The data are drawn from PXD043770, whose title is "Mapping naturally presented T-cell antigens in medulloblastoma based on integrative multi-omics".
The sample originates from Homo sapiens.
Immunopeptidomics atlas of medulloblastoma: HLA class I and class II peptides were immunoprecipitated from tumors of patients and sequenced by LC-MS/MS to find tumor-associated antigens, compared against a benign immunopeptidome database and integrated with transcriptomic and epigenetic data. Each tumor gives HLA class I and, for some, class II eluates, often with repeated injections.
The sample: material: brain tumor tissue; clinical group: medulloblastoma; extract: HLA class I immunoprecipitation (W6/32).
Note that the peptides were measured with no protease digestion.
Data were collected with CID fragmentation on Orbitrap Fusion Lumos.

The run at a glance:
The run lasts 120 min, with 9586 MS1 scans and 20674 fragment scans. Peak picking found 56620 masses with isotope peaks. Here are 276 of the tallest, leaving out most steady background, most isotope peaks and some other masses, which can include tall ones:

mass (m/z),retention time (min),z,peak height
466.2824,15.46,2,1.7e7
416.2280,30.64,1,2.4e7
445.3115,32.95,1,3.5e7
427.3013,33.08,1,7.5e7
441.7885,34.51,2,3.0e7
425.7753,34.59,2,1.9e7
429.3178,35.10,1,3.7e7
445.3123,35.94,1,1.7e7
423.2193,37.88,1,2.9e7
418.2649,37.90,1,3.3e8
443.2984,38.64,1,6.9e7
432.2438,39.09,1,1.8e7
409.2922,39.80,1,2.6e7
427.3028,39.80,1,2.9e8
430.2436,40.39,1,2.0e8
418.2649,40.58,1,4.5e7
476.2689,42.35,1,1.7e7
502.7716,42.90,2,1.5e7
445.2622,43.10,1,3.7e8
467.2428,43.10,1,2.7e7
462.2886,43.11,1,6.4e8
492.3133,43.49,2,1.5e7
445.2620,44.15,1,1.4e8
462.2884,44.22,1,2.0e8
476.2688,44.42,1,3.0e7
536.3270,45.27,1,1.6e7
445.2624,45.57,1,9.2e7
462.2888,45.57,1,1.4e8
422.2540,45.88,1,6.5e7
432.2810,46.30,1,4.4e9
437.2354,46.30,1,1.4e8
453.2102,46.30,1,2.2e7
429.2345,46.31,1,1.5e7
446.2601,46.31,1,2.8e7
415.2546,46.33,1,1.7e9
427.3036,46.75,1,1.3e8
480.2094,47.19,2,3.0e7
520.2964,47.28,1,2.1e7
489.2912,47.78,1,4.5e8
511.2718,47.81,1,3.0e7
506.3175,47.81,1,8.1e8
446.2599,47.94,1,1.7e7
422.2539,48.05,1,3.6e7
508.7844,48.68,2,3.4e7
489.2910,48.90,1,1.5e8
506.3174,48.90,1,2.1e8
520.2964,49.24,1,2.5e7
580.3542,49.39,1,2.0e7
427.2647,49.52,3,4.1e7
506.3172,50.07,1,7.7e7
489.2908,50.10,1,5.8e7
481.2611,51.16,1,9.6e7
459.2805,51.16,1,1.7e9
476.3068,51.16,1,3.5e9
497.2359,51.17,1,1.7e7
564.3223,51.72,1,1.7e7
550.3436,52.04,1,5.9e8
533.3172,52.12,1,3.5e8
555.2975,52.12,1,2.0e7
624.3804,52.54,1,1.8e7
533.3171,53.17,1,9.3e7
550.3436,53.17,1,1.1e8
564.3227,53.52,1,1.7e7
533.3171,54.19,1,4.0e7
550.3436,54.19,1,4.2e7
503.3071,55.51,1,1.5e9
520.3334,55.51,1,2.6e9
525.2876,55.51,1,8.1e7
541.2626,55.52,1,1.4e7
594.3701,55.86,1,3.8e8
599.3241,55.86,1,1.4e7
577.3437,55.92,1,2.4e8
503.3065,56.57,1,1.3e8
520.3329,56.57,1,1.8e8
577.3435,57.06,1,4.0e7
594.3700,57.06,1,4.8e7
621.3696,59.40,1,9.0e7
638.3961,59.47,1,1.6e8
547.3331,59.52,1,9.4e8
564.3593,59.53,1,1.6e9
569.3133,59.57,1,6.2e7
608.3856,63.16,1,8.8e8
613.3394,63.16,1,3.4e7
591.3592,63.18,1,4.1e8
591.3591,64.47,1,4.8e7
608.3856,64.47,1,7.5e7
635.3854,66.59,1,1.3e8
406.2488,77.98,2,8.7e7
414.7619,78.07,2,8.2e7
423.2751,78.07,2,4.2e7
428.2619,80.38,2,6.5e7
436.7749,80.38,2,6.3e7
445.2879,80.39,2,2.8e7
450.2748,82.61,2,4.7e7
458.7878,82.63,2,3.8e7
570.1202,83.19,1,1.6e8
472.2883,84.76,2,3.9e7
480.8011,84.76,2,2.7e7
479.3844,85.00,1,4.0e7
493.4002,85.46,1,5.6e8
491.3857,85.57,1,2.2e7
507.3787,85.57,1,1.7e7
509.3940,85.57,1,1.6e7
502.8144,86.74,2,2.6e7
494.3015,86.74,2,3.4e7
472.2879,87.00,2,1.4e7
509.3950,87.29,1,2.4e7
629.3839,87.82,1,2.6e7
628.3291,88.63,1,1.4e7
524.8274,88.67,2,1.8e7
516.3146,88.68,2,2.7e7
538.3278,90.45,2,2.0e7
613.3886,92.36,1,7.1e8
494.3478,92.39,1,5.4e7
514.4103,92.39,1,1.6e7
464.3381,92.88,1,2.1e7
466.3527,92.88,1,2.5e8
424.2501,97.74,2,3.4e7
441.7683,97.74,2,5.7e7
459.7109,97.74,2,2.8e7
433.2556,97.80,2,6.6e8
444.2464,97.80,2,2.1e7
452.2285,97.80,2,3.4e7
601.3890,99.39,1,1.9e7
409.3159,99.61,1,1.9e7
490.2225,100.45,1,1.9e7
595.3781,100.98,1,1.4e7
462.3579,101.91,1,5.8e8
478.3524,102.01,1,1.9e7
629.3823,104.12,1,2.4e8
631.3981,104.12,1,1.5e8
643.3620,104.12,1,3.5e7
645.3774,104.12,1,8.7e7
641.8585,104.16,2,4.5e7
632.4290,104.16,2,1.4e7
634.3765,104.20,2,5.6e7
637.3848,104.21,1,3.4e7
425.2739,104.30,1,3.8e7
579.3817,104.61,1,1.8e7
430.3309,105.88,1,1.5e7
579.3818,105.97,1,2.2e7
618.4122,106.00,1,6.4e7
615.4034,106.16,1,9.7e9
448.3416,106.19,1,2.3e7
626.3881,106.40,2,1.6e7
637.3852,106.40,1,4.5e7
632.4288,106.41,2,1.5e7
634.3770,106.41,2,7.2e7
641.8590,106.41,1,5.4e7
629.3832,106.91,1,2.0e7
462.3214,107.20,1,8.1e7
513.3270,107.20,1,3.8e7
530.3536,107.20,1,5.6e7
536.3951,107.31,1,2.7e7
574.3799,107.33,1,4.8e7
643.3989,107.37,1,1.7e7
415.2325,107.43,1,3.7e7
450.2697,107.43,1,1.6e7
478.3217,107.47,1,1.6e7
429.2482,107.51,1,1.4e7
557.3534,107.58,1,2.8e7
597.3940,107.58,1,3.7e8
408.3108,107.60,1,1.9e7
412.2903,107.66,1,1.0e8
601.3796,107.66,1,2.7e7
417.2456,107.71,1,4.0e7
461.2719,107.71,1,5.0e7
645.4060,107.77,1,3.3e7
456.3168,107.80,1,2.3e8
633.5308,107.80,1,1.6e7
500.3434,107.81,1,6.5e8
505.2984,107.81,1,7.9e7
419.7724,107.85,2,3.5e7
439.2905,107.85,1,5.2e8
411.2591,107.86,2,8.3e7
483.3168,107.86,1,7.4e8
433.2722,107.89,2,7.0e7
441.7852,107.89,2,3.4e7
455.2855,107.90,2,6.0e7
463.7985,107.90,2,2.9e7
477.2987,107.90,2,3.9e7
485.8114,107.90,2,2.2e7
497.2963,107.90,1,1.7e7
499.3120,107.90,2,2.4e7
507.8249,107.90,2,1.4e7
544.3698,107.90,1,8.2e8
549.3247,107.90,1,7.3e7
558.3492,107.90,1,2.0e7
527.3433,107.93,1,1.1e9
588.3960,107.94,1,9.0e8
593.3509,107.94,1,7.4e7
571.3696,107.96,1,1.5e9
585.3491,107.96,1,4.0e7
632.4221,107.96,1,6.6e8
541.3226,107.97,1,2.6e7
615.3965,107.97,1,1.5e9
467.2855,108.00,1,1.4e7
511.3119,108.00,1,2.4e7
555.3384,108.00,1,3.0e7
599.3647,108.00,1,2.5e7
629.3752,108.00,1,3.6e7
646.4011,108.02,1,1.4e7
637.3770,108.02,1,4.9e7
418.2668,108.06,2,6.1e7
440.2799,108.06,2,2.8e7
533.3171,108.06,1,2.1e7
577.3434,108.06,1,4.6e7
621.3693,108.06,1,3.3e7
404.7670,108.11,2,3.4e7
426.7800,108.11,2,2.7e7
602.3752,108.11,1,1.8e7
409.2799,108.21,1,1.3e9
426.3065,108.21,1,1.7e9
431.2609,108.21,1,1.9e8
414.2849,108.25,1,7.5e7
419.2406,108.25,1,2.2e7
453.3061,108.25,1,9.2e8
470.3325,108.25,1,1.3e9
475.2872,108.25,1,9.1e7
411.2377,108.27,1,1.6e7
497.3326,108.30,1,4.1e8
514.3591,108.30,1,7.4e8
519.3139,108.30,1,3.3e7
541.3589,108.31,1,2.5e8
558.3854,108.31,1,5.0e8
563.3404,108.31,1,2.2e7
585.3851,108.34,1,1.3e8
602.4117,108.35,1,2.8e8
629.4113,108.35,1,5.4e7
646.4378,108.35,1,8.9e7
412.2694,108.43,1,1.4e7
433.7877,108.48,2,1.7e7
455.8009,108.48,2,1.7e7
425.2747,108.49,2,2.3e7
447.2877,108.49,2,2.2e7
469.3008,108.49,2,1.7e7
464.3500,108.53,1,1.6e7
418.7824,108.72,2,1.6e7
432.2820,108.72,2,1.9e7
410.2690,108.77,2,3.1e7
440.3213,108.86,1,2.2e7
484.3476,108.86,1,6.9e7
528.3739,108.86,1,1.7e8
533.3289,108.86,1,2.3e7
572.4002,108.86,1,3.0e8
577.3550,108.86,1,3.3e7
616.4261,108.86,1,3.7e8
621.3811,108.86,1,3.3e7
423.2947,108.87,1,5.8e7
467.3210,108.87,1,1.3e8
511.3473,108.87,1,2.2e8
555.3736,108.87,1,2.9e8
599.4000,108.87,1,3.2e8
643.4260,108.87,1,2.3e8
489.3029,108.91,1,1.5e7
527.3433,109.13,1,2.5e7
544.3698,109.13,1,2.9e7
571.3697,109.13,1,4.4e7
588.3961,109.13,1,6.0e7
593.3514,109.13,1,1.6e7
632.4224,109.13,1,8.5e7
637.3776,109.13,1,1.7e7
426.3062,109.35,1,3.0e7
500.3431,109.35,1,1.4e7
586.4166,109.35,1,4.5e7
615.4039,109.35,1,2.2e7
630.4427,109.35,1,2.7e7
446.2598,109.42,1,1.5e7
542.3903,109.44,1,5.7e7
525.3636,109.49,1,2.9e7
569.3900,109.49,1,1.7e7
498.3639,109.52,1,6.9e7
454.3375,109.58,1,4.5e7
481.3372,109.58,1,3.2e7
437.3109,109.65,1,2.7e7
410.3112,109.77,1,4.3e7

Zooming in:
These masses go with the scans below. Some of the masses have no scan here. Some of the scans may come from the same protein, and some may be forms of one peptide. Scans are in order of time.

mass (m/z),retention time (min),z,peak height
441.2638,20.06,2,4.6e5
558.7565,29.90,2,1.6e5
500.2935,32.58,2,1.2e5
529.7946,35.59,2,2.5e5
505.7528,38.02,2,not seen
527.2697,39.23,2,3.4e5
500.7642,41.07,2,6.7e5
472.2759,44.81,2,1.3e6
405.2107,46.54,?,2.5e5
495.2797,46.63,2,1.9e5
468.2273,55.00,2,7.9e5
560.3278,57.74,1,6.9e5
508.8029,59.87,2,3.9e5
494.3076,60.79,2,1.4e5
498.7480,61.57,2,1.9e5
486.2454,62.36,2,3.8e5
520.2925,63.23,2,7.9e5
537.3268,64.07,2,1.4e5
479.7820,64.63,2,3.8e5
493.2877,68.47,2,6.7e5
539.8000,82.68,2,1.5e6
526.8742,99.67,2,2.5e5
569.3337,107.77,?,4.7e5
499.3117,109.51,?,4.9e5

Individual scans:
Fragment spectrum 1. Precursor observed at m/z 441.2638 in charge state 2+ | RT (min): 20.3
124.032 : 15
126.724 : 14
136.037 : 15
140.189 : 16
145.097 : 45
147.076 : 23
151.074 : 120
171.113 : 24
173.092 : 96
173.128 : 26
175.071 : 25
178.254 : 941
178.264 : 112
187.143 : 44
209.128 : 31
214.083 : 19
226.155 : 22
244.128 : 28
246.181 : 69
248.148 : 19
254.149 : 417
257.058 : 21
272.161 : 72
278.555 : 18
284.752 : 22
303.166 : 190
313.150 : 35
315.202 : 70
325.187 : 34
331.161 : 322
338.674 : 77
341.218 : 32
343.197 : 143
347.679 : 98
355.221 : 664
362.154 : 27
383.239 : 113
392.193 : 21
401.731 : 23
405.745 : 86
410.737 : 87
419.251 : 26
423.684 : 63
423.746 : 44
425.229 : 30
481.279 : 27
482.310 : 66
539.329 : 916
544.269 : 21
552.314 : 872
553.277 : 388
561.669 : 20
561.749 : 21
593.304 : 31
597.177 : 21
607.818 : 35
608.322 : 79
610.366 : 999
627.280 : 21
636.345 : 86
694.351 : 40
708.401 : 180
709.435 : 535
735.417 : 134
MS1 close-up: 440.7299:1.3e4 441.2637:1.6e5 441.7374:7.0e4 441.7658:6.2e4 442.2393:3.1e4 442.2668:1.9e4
Candidate peptides: {"ATVAGVHVK": "secure, 99%"}
Protein: Protein PET117 homolog, mitochondrial (PET117, Q6UWS5)
Annotated peaks: a2 at 145.097, int(VA) at 171.113, b2 at 173.092, y2 at 246.181, b3-H2O at 254.149, b3 at 272.161, a4 at 315.202, b4-H2O at 325.187, b4 at 343.197, y7(2+) at 355.221, y3 at 383.239, y8(2+) at 405.745, b6-H2O at 481.279, y4 at 482.310, y5 at 539.329, y6 at 610.366, b7 at 636.345, y7 at 709.435, b8 at 735.417
Another precursor seems to contribute: SSGVPNPPK/2 at m/z 441.74, with b2 at 175.071, b4 at 331.161, y3 at 341.218, y5 at 552.314, y7 at 708.401

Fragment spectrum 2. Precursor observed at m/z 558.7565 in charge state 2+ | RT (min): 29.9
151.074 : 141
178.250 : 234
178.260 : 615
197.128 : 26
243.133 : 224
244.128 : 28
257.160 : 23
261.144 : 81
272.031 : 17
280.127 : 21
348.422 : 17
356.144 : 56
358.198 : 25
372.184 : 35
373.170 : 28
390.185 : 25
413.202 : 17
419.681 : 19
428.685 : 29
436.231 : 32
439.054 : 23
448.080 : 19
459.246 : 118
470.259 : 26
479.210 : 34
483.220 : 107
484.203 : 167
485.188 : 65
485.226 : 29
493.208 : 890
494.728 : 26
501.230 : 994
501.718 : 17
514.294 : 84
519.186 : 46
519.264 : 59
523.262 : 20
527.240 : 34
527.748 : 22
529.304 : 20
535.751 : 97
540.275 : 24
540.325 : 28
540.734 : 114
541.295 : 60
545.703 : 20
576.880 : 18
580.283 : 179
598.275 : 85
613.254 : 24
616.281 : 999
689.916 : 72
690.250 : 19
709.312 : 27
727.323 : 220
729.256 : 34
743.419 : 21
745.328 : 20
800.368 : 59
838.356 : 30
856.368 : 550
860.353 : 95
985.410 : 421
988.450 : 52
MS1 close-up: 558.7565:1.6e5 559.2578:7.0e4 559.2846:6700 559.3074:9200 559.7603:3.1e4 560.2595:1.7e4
Candidate peptides: {"GAKDEPEEEL": "secure, 99%"}
Protein: Treacle protein (TCOF1, Q13428)
Annotated peaks: y2-H2O at 243.133, int(KD) at 244.128, b3 at 257.160, y2 at 261.144, int(EPE) at 356.144, b4 at 372.184, int(KDE) at 373.170, y3 at 390.185, b8-H2O(2+) at 419.681, b8(2+) at 428.685, b5-H2O at 483.220, b5-NH3 at 484.203, int(EPEE) at 485.188, b9(2+) at 493.208, y8(2+) at 494.728, b5 at 501.230, b6 at 598.275, y5 at 616.281, b7-H2O at 709.312, b7 at 727.323, y6 at 745.328, b8-H2O at 838.356, b8 at 856.368, y7 at 860.353, b9 at 985.410, y8 at 988.450

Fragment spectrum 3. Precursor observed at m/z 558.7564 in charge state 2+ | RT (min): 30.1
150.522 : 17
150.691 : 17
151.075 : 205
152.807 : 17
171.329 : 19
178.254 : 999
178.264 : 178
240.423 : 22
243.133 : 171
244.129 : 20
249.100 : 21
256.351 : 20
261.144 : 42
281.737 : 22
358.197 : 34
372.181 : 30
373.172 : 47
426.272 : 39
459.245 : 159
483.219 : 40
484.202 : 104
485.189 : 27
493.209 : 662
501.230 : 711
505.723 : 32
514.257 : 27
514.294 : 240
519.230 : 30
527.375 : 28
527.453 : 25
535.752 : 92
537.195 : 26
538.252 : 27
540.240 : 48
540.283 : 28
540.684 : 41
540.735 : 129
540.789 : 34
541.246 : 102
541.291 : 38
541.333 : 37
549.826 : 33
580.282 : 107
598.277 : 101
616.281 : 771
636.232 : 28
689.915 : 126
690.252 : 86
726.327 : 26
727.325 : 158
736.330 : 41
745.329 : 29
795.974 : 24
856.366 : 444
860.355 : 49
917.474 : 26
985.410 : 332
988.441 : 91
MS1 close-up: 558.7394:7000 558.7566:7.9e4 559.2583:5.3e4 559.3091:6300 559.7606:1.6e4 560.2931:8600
The same precursor as scan 2 and at about the same time. The peaks in common include that scan's b8, b9, b9(2+), y2, y5, y6, y7 and y8.
Candidate peptides: {"GAKDEPEEEL": "secure, 99%"}
Protein: Treacle protein (TCOF1, Q13428)
Annotated peaks: y2-H2O at 243.133, int(KD) at 244.129, y2 at 261.144, int(KDE) at 373.172, b5-H2O at 483.219, b5-NH3 at 484.202, int(EPEE) at 485.189, b9(2+) at 493.209, b5 at 501.230, y4 at 519.230, b6 at 598.277, y5 at 616.281, b7 at 727.325, y6 at 745.329, b8 at 856.366, y7 at 860.355, b9 at 985.410, y8 at 988.441

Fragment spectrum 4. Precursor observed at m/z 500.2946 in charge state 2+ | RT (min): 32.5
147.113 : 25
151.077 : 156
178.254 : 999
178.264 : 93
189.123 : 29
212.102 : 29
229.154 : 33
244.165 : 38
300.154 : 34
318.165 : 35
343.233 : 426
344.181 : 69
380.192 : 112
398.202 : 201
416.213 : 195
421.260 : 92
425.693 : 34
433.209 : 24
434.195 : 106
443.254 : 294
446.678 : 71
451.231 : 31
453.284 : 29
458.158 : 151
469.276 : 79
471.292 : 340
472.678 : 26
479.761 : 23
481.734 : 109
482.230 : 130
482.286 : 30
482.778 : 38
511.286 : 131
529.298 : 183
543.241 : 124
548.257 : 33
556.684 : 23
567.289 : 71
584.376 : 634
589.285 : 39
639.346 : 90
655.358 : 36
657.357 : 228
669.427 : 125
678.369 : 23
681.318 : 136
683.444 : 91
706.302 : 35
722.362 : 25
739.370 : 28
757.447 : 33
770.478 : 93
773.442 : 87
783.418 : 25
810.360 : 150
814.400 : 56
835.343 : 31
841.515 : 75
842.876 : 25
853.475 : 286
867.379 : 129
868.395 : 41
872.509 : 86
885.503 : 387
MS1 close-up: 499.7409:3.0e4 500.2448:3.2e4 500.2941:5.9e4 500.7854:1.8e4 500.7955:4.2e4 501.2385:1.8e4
Candidate peptides: {"GTASVLQPVK": "secure, 99%"}
Protein: Transcriptional regulator QRICH1 (QRICH1, Q2TAL8)
Annotated peaks: y1 at 147.113, b3-H2O at 212.102, y2-NH3 at 229.154, y3 at 343.233, b5-H2O at 398.202, b5 at 416.213, y8(2+) at 421.260, y4-H2O at 453.284, y4 at 471.292, b6-H2O at 511.286, b6 at 529.298, y5 at 584.376, b7-H2O at 639.346, b7 at 657.357, y6 at 683.444, y7 at 770.478, y8 at 841.515, b9 at 853.475

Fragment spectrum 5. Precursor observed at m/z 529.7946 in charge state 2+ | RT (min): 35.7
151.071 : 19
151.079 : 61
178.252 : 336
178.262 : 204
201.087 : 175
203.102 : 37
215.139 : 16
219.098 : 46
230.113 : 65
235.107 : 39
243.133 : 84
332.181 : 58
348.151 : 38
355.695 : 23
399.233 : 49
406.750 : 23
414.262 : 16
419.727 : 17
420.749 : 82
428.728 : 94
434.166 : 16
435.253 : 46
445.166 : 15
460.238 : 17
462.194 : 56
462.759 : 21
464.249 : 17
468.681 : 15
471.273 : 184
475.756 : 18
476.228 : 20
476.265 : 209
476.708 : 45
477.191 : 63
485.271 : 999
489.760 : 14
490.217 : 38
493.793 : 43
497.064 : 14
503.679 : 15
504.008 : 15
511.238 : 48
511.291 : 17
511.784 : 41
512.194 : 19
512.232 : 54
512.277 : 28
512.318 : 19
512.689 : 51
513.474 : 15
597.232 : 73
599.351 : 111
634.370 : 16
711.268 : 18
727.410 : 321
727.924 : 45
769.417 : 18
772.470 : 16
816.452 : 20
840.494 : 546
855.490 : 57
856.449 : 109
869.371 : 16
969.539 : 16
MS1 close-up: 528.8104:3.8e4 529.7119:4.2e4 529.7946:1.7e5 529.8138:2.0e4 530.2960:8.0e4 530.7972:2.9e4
Candidate peptides: {"IERTVQIEA": "secure, 99%"}
Protein: Septin-2 (SEPTIN2, Q15019)
Annotated peaks: y2-H2O at 201.087, a2 at 215.139, y2 at 219.098, b2 at 243.133, y3 at 332.181, b6-NH3(2+) at 355.695, b3 at 399.233, b7(2+) at 420.749, y4 at 460.238, y8-H2O(2+) at 464.249, b8-H2O(2+) at 476.265, b8(2+) at 485.271, b5 at 599.351, b6 at 727.410, y7 at 816.452, b7 at 840.494, b8 at 969.539

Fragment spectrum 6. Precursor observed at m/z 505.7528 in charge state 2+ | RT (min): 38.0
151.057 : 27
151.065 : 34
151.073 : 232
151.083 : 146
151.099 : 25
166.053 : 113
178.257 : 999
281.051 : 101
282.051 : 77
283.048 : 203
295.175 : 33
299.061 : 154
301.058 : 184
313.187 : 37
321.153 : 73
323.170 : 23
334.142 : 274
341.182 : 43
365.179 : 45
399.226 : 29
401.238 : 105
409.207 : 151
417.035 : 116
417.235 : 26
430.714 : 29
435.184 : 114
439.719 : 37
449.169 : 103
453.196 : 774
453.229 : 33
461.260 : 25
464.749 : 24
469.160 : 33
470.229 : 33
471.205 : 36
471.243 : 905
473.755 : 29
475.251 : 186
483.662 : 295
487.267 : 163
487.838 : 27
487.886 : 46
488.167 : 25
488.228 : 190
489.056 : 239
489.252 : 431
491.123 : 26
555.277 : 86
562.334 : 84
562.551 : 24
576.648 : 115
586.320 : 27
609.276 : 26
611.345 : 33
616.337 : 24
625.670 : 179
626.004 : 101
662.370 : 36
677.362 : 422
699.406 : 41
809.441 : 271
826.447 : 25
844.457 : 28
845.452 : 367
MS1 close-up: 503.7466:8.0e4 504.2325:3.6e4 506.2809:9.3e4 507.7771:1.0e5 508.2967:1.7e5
Candidate peptides: {"LPTHLDPAM(ox)": "probable, 90%"}
Protein: Nuclear receptor corepressor 1 (NCOR1, O75376)
Annotated peaks: y1 at 166.053, y3 at 334.142, y4 at 449.169, parent-CH4SO(2+) at 473.755, b5 at 562.334, b6 at 677.362, b8 at 845.452

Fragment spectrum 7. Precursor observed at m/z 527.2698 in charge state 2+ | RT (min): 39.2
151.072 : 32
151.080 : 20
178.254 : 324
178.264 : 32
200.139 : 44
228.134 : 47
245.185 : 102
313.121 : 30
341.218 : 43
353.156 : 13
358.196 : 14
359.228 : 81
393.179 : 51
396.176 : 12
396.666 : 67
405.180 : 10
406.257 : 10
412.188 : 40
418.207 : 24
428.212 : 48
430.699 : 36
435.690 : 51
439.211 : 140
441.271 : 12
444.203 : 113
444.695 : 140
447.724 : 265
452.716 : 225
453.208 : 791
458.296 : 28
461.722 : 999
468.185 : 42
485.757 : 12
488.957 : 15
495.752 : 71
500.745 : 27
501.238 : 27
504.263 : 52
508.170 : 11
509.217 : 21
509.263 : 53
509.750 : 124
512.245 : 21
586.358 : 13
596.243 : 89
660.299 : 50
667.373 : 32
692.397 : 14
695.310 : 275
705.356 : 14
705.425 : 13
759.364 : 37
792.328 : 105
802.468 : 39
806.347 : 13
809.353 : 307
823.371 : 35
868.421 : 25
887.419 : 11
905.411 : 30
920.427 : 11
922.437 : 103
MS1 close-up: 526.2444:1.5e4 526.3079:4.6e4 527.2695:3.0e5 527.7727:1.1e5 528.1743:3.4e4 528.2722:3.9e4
Candidate peptides: {"SQHDQVNLL": "secure, 99%"}
Protein: Nuclear receptor subfamily 1 group D member 2 (NR1D2, Q14995)
Annotated peaks: int(QV-CO) at 200.139, int(QV) at 228.134, y2 at 245.185, y3-H2O at 341.218, b3 at 353.156, y3 at 359.228, b7-H2O(2+) at 396.176, b7-NH3(2+) at 396.666, b7(2+) at 405.180, y4-NH3 at 441.271, b8-H2O(2+) at 452.716, b8-NH3(2+) at 453.208, y4 at 458.296, b8(2+) at 461.722, b4 at 468.185, y5 at 586.358, b5 at 596.243, b6 at 695.310, b7-NH3 at 792.328, b7 at 809.353, b8-NH3 at 905.411, b8 at 922.437

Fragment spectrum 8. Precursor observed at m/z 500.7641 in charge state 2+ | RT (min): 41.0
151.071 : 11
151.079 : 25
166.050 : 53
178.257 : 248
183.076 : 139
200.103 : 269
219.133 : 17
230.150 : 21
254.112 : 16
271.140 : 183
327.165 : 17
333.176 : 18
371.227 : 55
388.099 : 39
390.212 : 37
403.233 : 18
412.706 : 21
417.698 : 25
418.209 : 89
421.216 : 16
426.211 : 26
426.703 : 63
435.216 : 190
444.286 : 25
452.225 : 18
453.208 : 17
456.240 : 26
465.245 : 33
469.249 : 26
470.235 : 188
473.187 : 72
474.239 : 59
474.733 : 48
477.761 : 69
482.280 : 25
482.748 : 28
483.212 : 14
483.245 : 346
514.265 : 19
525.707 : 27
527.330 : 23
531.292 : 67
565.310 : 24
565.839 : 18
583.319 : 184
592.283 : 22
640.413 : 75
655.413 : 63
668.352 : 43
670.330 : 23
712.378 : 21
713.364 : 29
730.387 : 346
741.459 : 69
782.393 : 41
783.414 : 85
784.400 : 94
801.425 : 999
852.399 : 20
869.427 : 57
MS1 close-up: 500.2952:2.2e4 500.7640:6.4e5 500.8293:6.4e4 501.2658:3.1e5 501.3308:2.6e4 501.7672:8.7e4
Candidate peptides: {"AQAFIHNSL": "secure, 99%"}
Protein: U3 small nucleolar RNA-associated protein NOL7 (NOL7, Q9UMY1)
Annotated peaks: b2-NH3 at 183.076, b2 at 200.103, y2 at 219.133, b3-NH3 at 254.112, b3 at 271.140, y3 at 333.176, a4 at 390.212, b4 at 418.209, b8-H2O(2+) at 426.211, b8-NH3(2+) at 426.703, b8(2+) at 435.216, y4-H2O at 452.225, y4-NH3 at 453.208, y8-H2O(2+) at 456.240, y8(2+) at 465.245, y4 at 470.235, b5-NH3 at 514.265, b5 at 531.292, y5-H2O at 565.310, y5 at 583.319, b6 at 668.352, y6-H2O at 712.378, y6-NH3 at 713.364, y6 at 730.387, b7 at 782.393, y7-H2O at 783.414, y7-NH3 at 784.400, y7 at 801.425, b8-NH3 at 852.399, b8 at 869.427

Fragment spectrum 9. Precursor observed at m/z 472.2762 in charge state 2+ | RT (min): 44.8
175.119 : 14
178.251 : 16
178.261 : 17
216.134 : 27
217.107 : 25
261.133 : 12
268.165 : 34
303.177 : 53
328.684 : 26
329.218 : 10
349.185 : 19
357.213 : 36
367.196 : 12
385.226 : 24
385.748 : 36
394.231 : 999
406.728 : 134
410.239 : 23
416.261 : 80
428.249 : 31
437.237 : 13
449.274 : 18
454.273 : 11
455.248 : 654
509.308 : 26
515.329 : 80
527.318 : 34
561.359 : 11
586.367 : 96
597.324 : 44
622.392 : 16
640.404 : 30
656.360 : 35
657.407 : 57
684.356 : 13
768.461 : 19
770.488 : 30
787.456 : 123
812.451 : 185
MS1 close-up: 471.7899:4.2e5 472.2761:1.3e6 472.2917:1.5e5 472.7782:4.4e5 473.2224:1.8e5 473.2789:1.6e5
Candidate peptides: {"GVPETISKL": "secure, 99%"}
Protein: Phospholipid-transporting ATPase IC (ATP8B1, O43520) (or a close relative)
Annotated peaks: int(SK) at 216.134, y3-H2O at 329.218, y7-H2O(2+) at 385.226, y7(2+) at 394.231, b8(2+) at 406.728, y5 at 561.359, b6 at 597.324, a7 at 656.360, b7 at 684.356, y7 at 787.456, b8 at 812.451

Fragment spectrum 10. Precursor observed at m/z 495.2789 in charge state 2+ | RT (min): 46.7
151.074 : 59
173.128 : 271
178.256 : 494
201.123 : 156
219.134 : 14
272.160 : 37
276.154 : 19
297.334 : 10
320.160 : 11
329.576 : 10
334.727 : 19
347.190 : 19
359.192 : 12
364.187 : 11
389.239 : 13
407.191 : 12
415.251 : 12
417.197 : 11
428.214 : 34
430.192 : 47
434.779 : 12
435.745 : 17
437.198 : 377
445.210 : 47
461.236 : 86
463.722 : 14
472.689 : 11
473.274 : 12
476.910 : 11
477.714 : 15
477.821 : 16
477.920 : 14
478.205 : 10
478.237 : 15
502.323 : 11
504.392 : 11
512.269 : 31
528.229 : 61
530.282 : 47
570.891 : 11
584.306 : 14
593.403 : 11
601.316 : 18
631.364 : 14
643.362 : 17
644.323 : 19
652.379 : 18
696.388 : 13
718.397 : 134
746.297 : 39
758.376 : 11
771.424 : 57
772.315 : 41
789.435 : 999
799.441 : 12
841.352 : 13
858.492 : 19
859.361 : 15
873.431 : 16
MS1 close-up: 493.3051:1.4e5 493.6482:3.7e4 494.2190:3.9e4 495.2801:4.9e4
Candidate peptides: {"SIASELIEK": "probable, 85%", "LSASELKEL": "outside chance, 5%", "SLASELEKL": "outside chance, 5%"}
The fragments do not clearly separate these candidates.
Protein: Myeloid differentiation primary response protein MyD88 (MYD88, Q99836)
Annotated peaks (best match): a2 at 173.128, b2 at 201.123, b3 at 272.160, y2 at 276.154, b4 at 359.192, y3 at 389.239, y4 at 502.323, b6 at 601.316, y5 at 631.364, b7-H2O at 696.388, y6 at 718.397, y7-H2O at 771.424, y7 at 789.435

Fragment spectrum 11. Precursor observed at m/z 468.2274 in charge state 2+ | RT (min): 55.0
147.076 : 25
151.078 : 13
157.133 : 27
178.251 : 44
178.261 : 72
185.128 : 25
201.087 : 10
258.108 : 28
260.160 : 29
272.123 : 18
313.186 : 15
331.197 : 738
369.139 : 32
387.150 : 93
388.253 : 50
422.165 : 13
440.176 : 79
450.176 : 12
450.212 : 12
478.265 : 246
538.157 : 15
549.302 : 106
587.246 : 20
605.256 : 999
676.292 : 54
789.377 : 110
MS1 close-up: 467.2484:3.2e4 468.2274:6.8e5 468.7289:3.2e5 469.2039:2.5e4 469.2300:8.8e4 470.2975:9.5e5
Candidate peptides: {"GEAEAFAIGA": "secure, 99%"}
Protein: Flotillin-1 (FLOT1, O75955)
Annotated peaks: y2 at 147.076, int(AI-CO) at 157.133, int(AI) at 185.128, int(EA) at 201.087, b3 at 258.108, y3 at 260.160, int(AEA) at 272.123, y4-H2O at 313.186, y4 at 331.197, b4-H2O at 369.139, b4 at 387.150, b5-H2O at 440.176, y5 at 478.265, y6 at 549.302, b6-H2O at 587.246, b6 at 605.256, b7 at 676.292, b8 at 789.377

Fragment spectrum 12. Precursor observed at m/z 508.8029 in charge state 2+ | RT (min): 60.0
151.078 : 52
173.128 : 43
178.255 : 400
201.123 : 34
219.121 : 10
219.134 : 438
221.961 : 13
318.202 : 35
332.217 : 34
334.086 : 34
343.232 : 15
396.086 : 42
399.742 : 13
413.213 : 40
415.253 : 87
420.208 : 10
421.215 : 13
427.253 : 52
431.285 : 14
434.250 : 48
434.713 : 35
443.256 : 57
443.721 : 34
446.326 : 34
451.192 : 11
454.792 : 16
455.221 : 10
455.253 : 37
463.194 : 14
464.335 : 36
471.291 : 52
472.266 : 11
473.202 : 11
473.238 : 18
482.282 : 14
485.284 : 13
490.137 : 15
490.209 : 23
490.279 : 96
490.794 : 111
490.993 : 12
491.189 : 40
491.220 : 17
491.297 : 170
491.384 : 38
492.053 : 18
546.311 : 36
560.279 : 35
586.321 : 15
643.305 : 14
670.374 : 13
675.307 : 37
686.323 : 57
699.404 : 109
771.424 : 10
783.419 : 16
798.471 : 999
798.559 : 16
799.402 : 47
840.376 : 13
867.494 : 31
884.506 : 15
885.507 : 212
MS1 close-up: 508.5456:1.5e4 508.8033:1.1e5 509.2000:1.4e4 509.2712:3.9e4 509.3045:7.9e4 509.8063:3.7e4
Candidate peptides: {"KTIQDLVSL": "secure, 99%"}
Protein: Translocation protein SEC63 homolog (SEC63, Q9UGP8)
Annotated peaks: y2-H2O at 201.123, y2 at 219.134, y3 at 318.202, b3 at 343.232, b7(2+) at 399.742, y4 at 431.285, b8-H2O(2+) at 434.250, b8(2+) at 443.256, b4 at 471.291, y5 at 546.311, b5 at 586.321, b6 at 699.404, b7 at 798.471, b8-H2O at 867.494, b8 at 885.507

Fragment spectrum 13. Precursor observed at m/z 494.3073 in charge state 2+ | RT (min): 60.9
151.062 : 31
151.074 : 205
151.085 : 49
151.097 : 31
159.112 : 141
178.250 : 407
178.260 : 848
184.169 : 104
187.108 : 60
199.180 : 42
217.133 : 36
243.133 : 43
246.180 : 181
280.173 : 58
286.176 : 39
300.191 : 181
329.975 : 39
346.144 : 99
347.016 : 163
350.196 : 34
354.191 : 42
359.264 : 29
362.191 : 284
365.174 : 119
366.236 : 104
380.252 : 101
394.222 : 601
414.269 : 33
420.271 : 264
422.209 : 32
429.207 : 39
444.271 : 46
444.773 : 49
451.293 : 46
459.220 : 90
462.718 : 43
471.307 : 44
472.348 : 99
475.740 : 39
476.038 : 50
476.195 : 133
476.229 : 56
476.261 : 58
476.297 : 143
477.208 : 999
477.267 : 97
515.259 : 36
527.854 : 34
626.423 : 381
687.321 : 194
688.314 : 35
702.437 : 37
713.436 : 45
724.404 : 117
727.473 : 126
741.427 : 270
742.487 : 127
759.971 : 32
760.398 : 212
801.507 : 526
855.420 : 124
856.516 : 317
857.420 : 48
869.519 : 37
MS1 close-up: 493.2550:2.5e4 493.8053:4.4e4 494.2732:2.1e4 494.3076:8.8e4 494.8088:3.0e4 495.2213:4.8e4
Candidate peptides: {"SVVKVLTEL": "secure, 99%"}
Protein: Treacle protein (TCOF1, Q13428)
Annotated peaks: a2 at 159.112, b2 at 187.108, y2-H2O at 243.133, b3 at 286.176, y3 at 362.191, b4 at 414.269, b6 at 626.423, y6 at 702.437, b7 at 727.473, y7 at 801.507, b8 at 856.516
Another precursor seems to contribute: FPNGVLIKV/2 at m/z 493.81, with y2 at 246.180, y3 at 359.264, y4 at 472.348, b5 at 515.259, b7 at 741.427, y7 at 742.487, b8 at 869.519

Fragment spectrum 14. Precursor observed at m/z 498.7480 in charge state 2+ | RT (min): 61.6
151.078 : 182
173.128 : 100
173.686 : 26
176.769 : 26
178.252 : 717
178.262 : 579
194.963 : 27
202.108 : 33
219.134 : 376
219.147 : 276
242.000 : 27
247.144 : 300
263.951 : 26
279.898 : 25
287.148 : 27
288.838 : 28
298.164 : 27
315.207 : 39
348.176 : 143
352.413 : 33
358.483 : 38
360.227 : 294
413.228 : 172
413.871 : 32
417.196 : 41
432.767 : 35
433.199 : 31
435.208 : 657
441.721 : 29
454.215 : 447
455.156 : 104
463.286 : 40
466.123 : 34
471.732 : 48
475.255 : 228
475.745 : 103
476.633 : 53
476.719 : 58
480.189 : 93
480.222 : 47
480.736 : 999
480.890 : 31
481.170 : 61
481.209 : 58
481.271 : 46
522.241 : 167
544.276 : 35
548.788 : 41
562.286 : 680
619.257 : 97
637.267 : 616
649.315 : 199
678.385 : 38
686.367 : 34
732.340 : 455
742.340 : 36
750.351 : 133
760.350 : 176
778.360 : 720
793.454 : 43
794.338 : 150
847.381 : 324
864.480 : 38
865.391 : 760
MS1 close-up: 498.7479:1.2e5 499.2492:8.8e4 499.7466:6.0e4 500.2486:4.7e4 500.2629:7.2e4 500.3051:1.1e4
Candidate peptides: {"FVIDSSESI": "probable, 90%", "FVLDSSESI": "outside chance, 5%"}
I/L variants: identical fragment masses.
Protein: Collagen alpha-2(VI) chain (COL6A2, P12110) (or a close relative)
Annotated peaks (best match): y2 at 219.134, a2 at 219.147, b2 at 247.144, y3 at 348.176, b3 at 360.227, y4-H2O at 417.196, y4 at 435.208, b4 at 475.255, y5 at 522.241, b5-H2O at 544.276, b5 at 562.286, y6-H2O at 619.257, y6 at 637.267, b6 at 649.315, y7-H2O at 732.340, y7 at 750.351, b7-H2O at 760.350, b7 at 778.360, b8-H2O at 847.381, b8 at 865.391

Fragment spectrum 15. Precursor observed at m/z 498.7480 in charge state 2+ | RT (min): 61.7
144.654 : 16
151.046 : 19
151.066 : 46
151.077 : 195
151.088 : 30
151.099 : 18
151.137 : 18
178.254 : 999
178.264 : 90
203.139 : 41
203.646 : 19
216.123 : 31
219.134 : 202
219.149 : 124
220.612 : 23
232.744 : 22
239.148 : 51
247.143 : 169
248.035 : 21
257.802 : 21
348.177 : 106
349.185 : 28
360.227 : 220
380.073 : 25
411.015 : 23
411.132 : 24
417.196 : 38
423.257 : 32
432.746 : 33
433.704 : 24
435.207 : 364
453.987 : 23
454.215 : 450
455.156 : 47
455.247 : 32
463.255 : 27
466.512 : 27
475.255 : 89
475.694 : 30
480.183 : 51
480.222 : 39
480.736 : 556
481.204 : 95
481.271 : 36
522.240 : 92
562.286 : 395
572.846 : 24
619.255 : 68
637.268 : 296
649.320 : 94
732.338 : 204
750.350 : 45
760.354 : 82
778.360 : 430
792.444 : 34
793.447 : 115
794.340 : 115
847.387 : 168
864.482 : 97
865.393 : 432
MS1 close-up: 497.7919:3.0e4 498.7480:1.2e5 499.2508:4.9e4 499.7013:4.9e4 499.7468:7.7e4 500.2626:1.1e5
Same precursor as scan 14 and at about the same time. Recurring here: scan 14's b7, b8, y2, y3, y4, y5, y6 and y7.
Candidate peptides: {"FVIDSSESI": "probable, 90%", "FVLDSSESI": "outside chance, 5%"}
I/L variants: identical fragment masses.
Protein: Collagen alpha-2(VI) chain (COL6A2, P12110) (or a close relative)
Annotated peaks (best match): y2 at 219.134, a2 at 219.149, b2 at 247.143, y3 at 348.177, b3 at 360.227, y4-H2O at 417.196, y4 at 435.207, b4 at 475.255, y5 at 522.240, b5 at 562.286, y6-H2O at 619.255, y6 at 637.268, b6 at 649.320, y7-H2O at 732.338, y7 at 750.350, b7-H2O at 760.354, b7 at 778.360, b8-H2O at 847.387, b8 at 865.393

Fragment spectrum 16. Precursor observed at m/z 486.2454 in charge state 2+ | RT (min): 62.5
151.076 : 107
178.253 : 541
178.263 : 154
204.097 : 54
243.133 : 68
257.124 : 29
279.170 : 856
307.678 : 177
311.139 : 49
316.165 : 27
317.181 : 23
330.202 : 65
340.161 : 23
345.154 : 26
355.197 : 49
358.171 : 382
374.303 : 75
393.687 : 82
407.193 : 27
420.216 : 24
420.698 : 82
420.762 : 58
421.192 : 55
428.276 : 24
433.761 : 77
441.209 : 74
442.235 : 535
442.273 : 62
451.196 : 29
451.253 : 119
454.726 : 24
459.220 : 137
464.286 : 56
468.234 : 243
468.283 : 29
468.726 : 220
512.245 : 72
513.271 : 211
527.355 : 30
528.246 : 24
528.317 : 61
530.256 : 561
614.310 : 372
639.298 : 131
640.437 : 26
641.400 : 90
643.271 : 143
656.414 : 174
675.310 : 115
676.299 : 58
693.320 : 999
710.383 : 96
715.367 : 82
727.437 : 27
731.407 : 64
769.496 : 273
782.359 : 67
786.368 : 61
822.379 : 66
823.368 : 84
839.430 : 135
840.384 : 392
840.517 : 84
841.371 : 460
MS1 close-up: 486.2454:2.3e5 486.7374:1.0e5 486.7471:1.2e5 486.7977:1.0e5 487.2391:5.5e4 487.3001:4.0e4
Candidate peptides: {"GQATTAYFL": "secure, 99%"}
Protein: HLA class II histocompatibility antigen gamma chain (CD74, P04233)
Annotated peaks: b3 at 257.124, y2 at 279.170, int(YF) at 311.139, b4-H2O at 340.161, b4 at 358.171, b5-H2O at 441.209, y3 at 442.235, b5 at 459.220, b6-H2O at 512.245, y4 at 513.271, b6 at 530.256, b7-H2O at 675.310, b7-NH3 at 676.299, b7 at 693.320, y6 at 715.367, b8-H2O at 822.379, b8-NH3 at 823.368, b8 at 840.384
Another precursor seems to contribute: APFPDDPTL/2 at m/z 486.74, with b3 at 316.165, y3 at 330.202, b5 at 528.246, b6 at 643.271, b8 at 841.371

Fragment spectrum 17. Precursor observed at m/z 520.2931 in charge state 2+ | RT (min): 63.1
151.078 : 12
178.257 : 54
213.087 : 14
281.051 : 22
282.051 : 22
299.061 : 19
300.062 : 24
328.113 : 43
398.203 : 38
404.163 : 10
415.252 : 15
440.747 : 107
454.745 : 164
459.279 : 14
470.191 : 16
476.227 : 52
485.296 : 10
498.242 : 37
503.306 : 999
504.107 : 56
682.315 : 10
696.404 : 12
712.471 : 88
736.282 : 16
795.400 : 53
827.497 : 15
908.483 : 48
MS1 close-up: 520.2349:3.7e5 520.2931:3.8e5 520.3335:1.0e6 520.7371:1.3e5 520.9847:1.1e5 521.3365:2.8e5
Candidate peptides: {"DPDPTRLIL": "secure, 99%"}
Protein: Netrin-5 (NTN5, Q8WTR8)
Annotated peaks: b2 at 213.087, b3 at 328.113, b7(2+) at 398.203, b8(2+) at 454.745, b6 at 682.315, y6 at 712.471, b7 at 795.400, y7 at 827.497, b8 at 908.483

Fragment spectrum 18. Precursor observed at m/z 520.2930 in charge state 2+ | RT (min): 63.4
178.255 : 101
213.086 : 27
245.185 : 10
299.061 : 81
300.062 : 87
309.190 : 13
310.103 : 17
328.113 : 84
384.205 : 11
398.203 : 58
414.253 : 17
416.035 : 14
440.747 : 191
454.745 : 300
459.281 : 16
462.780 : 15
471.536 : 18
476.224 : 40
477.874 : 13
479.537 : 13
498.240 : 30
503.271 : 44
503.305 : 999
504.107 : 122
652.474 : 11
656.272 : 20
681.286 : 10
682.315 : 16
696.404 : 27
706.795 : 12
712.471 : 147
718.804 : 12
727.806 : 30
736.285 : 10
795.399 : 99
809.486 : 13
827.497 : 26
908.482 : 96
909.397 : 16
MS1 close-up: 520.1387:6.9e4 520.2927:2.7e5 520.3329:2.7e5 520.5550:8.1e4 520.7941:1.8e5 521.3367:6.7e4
Same precursor as scan 17 and at about the same time. Shared peaks include scan 17's b3, b6, b7, b7(2+), b8, b8(2+), y6 and y7.
Candidate peptides: {"DPDPTRLIL": "secure, 99%"}
Protein: Netrin-5 (NTN5, Q8WTR8)
Annotated peaks: b2 at 213.086, y2 at 245.185, b3-H2O at 310.103, b3 at 328.113, b7(2+) at 398.203, y7(2+) at 414.253, b8(2+) at 454.745, y8(2+) at 462.780, b6 at 682.315, y6 at 712.471, b7 at 795.399, y7-H2O at 809.486, y7 at 827.497, b8 at 908.482

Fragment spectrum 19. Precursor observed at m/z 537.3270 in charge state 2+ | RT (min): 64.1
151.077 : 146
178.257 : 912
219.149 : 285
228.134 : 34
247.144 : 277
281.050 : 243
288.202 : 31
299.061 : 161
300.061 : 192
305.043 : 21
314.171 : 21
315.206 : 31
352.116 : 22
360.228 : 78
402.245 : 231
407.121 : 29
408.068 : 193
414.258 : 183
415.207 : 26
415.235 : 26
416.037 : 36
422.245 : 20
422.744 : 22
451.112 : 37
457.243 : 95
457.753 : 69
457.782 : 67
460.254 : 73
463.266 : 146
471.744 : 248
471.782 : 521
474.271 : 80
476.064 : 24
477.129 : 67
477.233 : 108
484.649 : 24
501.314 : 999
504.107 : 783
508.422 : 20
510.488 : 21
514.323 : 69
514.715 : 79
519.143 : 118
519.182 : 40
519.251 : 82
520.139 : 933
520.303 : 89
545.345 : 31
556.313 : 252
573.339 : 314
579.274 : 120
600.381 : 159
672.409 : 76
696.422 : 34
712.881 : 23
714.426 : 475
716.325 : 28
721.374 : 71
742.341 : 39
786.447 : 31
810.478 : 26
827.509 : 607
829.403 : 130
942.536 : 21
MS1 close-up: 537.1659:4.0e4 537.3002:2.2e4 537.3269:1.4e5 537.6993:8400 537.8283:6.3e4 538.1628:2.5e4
Candidate peptides: {"FVINVVNRL": "secure, 99%"}
Protein: Collagen alpha-2(VI) chain (COL6A2, P12110)
Annotated peaks: a2 at 219.149, int(IN) at 228.134, b2 at 247.144, y2 at 288.202, b3 at 360.228, y3 at 402.245, y7(2+) at 414.258, b4-NH3 at 457.243, b8-NH3(2+) at 463.266, b8(2+) at 471.782, b4 at 474.271, y4 at 501.314, a5 at 545.345, b5-NH3 at 556.313, b5 at 573.339, y5 at 600.381, b6 at 672.409, y6 at 714.426, b7 at 786.447, y7-NH3 at 810.478, y7 at 827.509

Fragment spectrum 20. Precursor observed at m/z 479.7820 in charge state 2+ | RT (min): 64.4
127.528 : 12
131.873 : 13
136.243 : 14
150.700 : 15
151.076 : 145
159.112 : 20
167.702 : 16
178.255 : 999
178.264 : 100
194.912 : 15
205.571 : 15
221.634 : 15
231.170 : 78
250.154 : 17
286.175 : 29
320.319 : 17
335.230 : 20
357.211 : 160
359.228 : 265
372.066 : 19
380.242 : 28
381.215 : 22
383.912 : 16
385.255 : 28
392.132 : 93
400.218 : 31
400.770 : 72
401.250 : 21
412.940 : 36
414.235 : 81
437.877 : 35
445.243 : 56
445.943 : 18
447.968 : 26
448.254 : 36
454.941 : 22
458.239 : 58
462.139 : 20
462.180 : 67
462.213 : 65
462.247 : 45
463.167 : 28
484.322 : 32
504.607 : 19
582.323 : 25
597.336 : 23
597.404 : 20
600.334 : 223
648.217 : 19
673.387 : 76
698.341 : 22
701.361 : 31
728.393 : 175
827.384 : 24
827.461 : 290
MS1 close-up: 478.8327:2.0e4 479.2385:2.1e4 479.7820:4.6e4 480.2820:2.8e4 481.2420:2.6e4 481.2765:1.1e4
Candidate peptides: {"SVVNSIQVL": "secure, 99%"}
Protein: Ribosome-binding protein 1 (RRBP1, Q9P2E9)
Annotated peaks: a2 at 159.112, y2 at 231.170, b3 at 286.175, y3 at 359.228, b4 at 400.218, int(VNSI) at 414.235, b6-H2O at 582.323, b6 at 600.334, y6 at 673.387, b7 at 728.393, b8 at 827.461

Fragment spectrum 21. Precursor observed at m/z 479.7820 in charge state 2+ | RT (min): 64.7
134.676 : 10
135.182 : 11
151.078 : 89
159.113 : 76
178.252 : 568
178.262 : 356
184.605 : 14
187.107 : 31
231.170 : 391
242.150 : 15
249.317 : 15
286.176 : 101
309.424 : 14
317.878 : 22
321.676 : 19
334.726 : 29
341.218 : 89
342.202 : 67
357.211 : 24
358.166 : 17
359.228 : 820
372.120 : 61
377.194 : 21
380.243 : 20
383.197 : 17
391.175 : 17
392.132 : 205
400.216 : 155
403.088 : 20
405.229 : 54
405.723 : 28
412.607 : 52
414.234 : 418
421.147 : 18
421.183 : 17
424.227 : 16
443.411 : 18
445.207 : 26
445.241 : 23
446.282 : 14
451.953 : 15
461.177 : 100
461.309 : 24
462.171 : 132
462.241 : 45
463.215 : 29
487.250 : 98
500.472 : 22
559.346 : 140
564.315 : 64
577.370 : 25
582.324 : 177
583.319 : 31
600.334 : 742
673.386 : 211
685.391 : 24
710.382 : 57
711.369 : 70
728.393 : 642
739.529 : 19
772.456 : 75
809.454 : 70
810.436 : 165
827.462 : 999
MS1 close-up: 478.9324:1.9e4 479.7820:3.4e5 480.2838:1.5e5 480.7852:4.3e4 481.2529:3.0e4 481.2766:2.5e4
Same precursor as scan 20 and at about the same time. Recurring here: scan 20's b3, b4, b6, b7, b8, y2, y3 and y6.
Candidate peptides: {"SVVNSIQVL": "secure, 99%"}
Protein: Ribosome-binding protein 1 (RRBP1, Q9P2E9)
Annotated peaks: a2 at 159.113, b2 at 187.107, y2 at 231.170, int(IQ) at 242.150, b3 at 286.176, y3-H2O at 341.218, y3-NH3 at 342.202, y3 at 359.228, b4 at 400.216, int(VNSI) at 414.234, b5 at 487.250, y5 at 559.346, b6-H2O at 582.324, b6 at 600.334, y6 at 673.386, b7-H2O at 710.382, b7-NH3 at 711.369, b7 at 728.393, y7 at 772.456, b8-H2O at 809.454, b8-NH3 at 810.436, b8 at 827.462

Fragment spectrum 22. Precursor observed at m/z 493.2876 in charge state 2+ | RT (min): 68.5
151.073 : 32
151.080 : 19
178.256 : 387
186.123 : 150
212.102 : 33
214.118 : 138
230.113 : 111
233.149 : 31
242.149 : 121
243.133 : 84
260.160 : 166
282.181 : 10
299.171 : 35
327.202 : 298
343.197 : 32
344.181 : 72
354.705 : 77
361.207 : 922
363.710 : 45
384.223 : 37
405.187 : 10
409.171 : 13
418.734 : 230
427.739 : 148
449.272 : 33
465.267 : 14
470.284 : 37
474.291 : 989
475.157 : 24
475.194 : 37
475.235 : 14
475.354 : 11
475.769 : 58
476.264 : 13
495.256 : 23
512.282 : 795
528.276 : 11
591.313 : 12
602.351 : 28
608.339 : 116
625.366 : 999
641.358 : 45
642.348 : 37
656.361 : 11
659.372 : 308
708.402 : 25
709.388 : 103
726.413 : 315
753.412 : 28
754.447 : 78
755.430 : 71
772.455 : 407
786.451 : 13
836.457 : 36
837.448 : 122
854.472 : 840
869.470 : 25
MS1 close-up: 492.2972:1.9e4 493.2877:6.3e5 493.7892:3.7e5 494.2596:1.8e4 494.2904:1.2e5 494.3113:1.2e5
Candidate peptides: {"NVIGQITQL": "secure, 99%"}
Protein: Rho guanine nucleotide exchange factor 10 (ARHGEF10, O15013)
Annotated peaks: a2 at 186.123, int(TQ-H2O) at 212.102, b2 at 214.118, int(TQ) at 230.113, y2-H2O at 242.149, y2-NH3 at 243.133, y2 at 260.160, int(IGQ) at 299.171, b3 at 327.202, y3-H2O at 343.197, y3-NH3 at 344.181, y3 at 361.207, b4 at 384.223, y4 at 474.291, b5-NH3 at 495.256, b5 at 512.282, y5 at 602.351, b6-NH3 at 608.339, b6 at 625.366, y6-H2O at 641.358, y6-NH3 at 642.348, y6 at 659.372, b7-H2O at 708.402, b7-NH3 at 709.388, b7 at 726.413, y7-H2O at 754.447, y7-NH3 at 755.430, y7 at 772.455, b8-H2O at 836.457, b8-NH3 at 837.448, b8 at 854.472

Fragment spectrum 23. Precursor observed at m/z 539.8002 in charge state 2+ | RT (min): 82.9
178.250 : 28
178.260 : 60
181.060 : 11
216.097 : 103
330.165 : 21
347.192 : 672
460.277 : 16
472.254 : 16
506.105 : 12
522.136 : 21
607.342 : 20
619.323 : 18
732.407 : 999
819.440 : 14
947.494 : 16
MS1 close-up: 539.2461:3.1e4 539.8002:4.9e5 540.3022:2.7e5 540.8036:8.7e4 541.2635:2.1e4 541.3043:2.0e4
Candidate peptides: {"FVPQFISQL": "secure, 98%"}
Protein: Collagen alpha-2(VI) chain (COL6A2, P12110)
Annotated peaks: int(SQ) at 216.097, y3-NH3 at 330.165, y3 at 347.192, y4 at 460.277, b4 at 472.254, y5 at 607.342, b5 at 619.323, b6 at 732.407, b7 at 819.440, b8 at 947.494

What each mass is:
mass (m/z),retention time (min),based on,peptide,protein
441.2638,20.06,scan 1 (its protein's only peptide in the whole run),ATVAGVHVK,PET117 (rests on one peptide)
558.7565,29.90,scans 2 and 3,GAKDEPEEEL,TCOF1
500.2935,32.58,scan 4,GTASVLQPVK,QRICH1
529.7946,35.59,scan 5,IERTVQIEA,SEPTIN2
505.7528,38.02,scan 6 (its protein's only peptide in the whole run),LPTHLDPAM(ox),NCOR1 (rests on one peptide)
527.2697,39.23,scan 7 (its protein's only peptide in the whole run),SQHDQVNLL,NR1D2 (rests on one peptide)
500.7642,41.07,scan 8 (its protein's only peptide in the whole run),AQAFIHNSL,NOL7 (rests on one peptide)
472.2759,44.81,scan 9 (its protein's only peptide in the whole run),GVPETISKL,ATP8B1 (or a close relative) (rests on one peptide)
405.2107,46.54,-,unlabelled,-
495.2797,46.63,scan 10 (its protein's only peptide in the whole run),SIASELIEK,MYD88 (rests on one peptide)
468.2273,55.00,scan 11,GEAEAFAIGA,FLOT1
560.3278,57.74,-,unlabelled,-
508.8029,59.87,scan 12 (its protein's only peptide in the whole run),KTIQDLVSL,SEC63 (rests on one peptide)
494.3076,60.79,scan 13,SVVKVLTEL,TCOF1
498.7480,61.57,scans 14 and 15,FVIDSSESI,COL6A2 (or a close relative)
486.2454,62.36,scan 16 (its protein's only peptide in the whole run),GQATTAYFL,CD74 (rests on one peptide)
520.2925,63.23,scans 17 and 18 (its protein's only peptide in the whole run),DPDPTRLIL,NTN5 (rests on one peptide)
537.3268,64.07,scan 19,FVINVVNRL,COL6A2
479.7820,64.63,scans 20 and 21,SVVNSIQVL,RRBP1
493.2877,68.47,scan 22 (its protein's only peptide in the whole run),NVIGQITQL,ARHGEF10 (rests on one peptide)
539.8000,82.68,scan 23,FVPQFISQL,COL6A2
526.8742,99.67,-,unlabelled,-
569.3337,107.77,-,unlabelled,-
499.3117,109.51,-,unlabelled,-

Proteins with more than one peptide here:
- Scans 2, 3 and 13: 2 peptides of Treacle protein (TCOF1, Q13428). These scans cover residues 1314-1322 and 1412-1421 of its 1488 residues.
- Scans 14, 15, 19 and 23: 3 peptides of Collagen alpha-2(VI) chain (COL6A2, P12110). These scans cover residues 73-81, 618-626 and 637-645 of its 1019 residues. 1 of the peptides could also come from a close relative.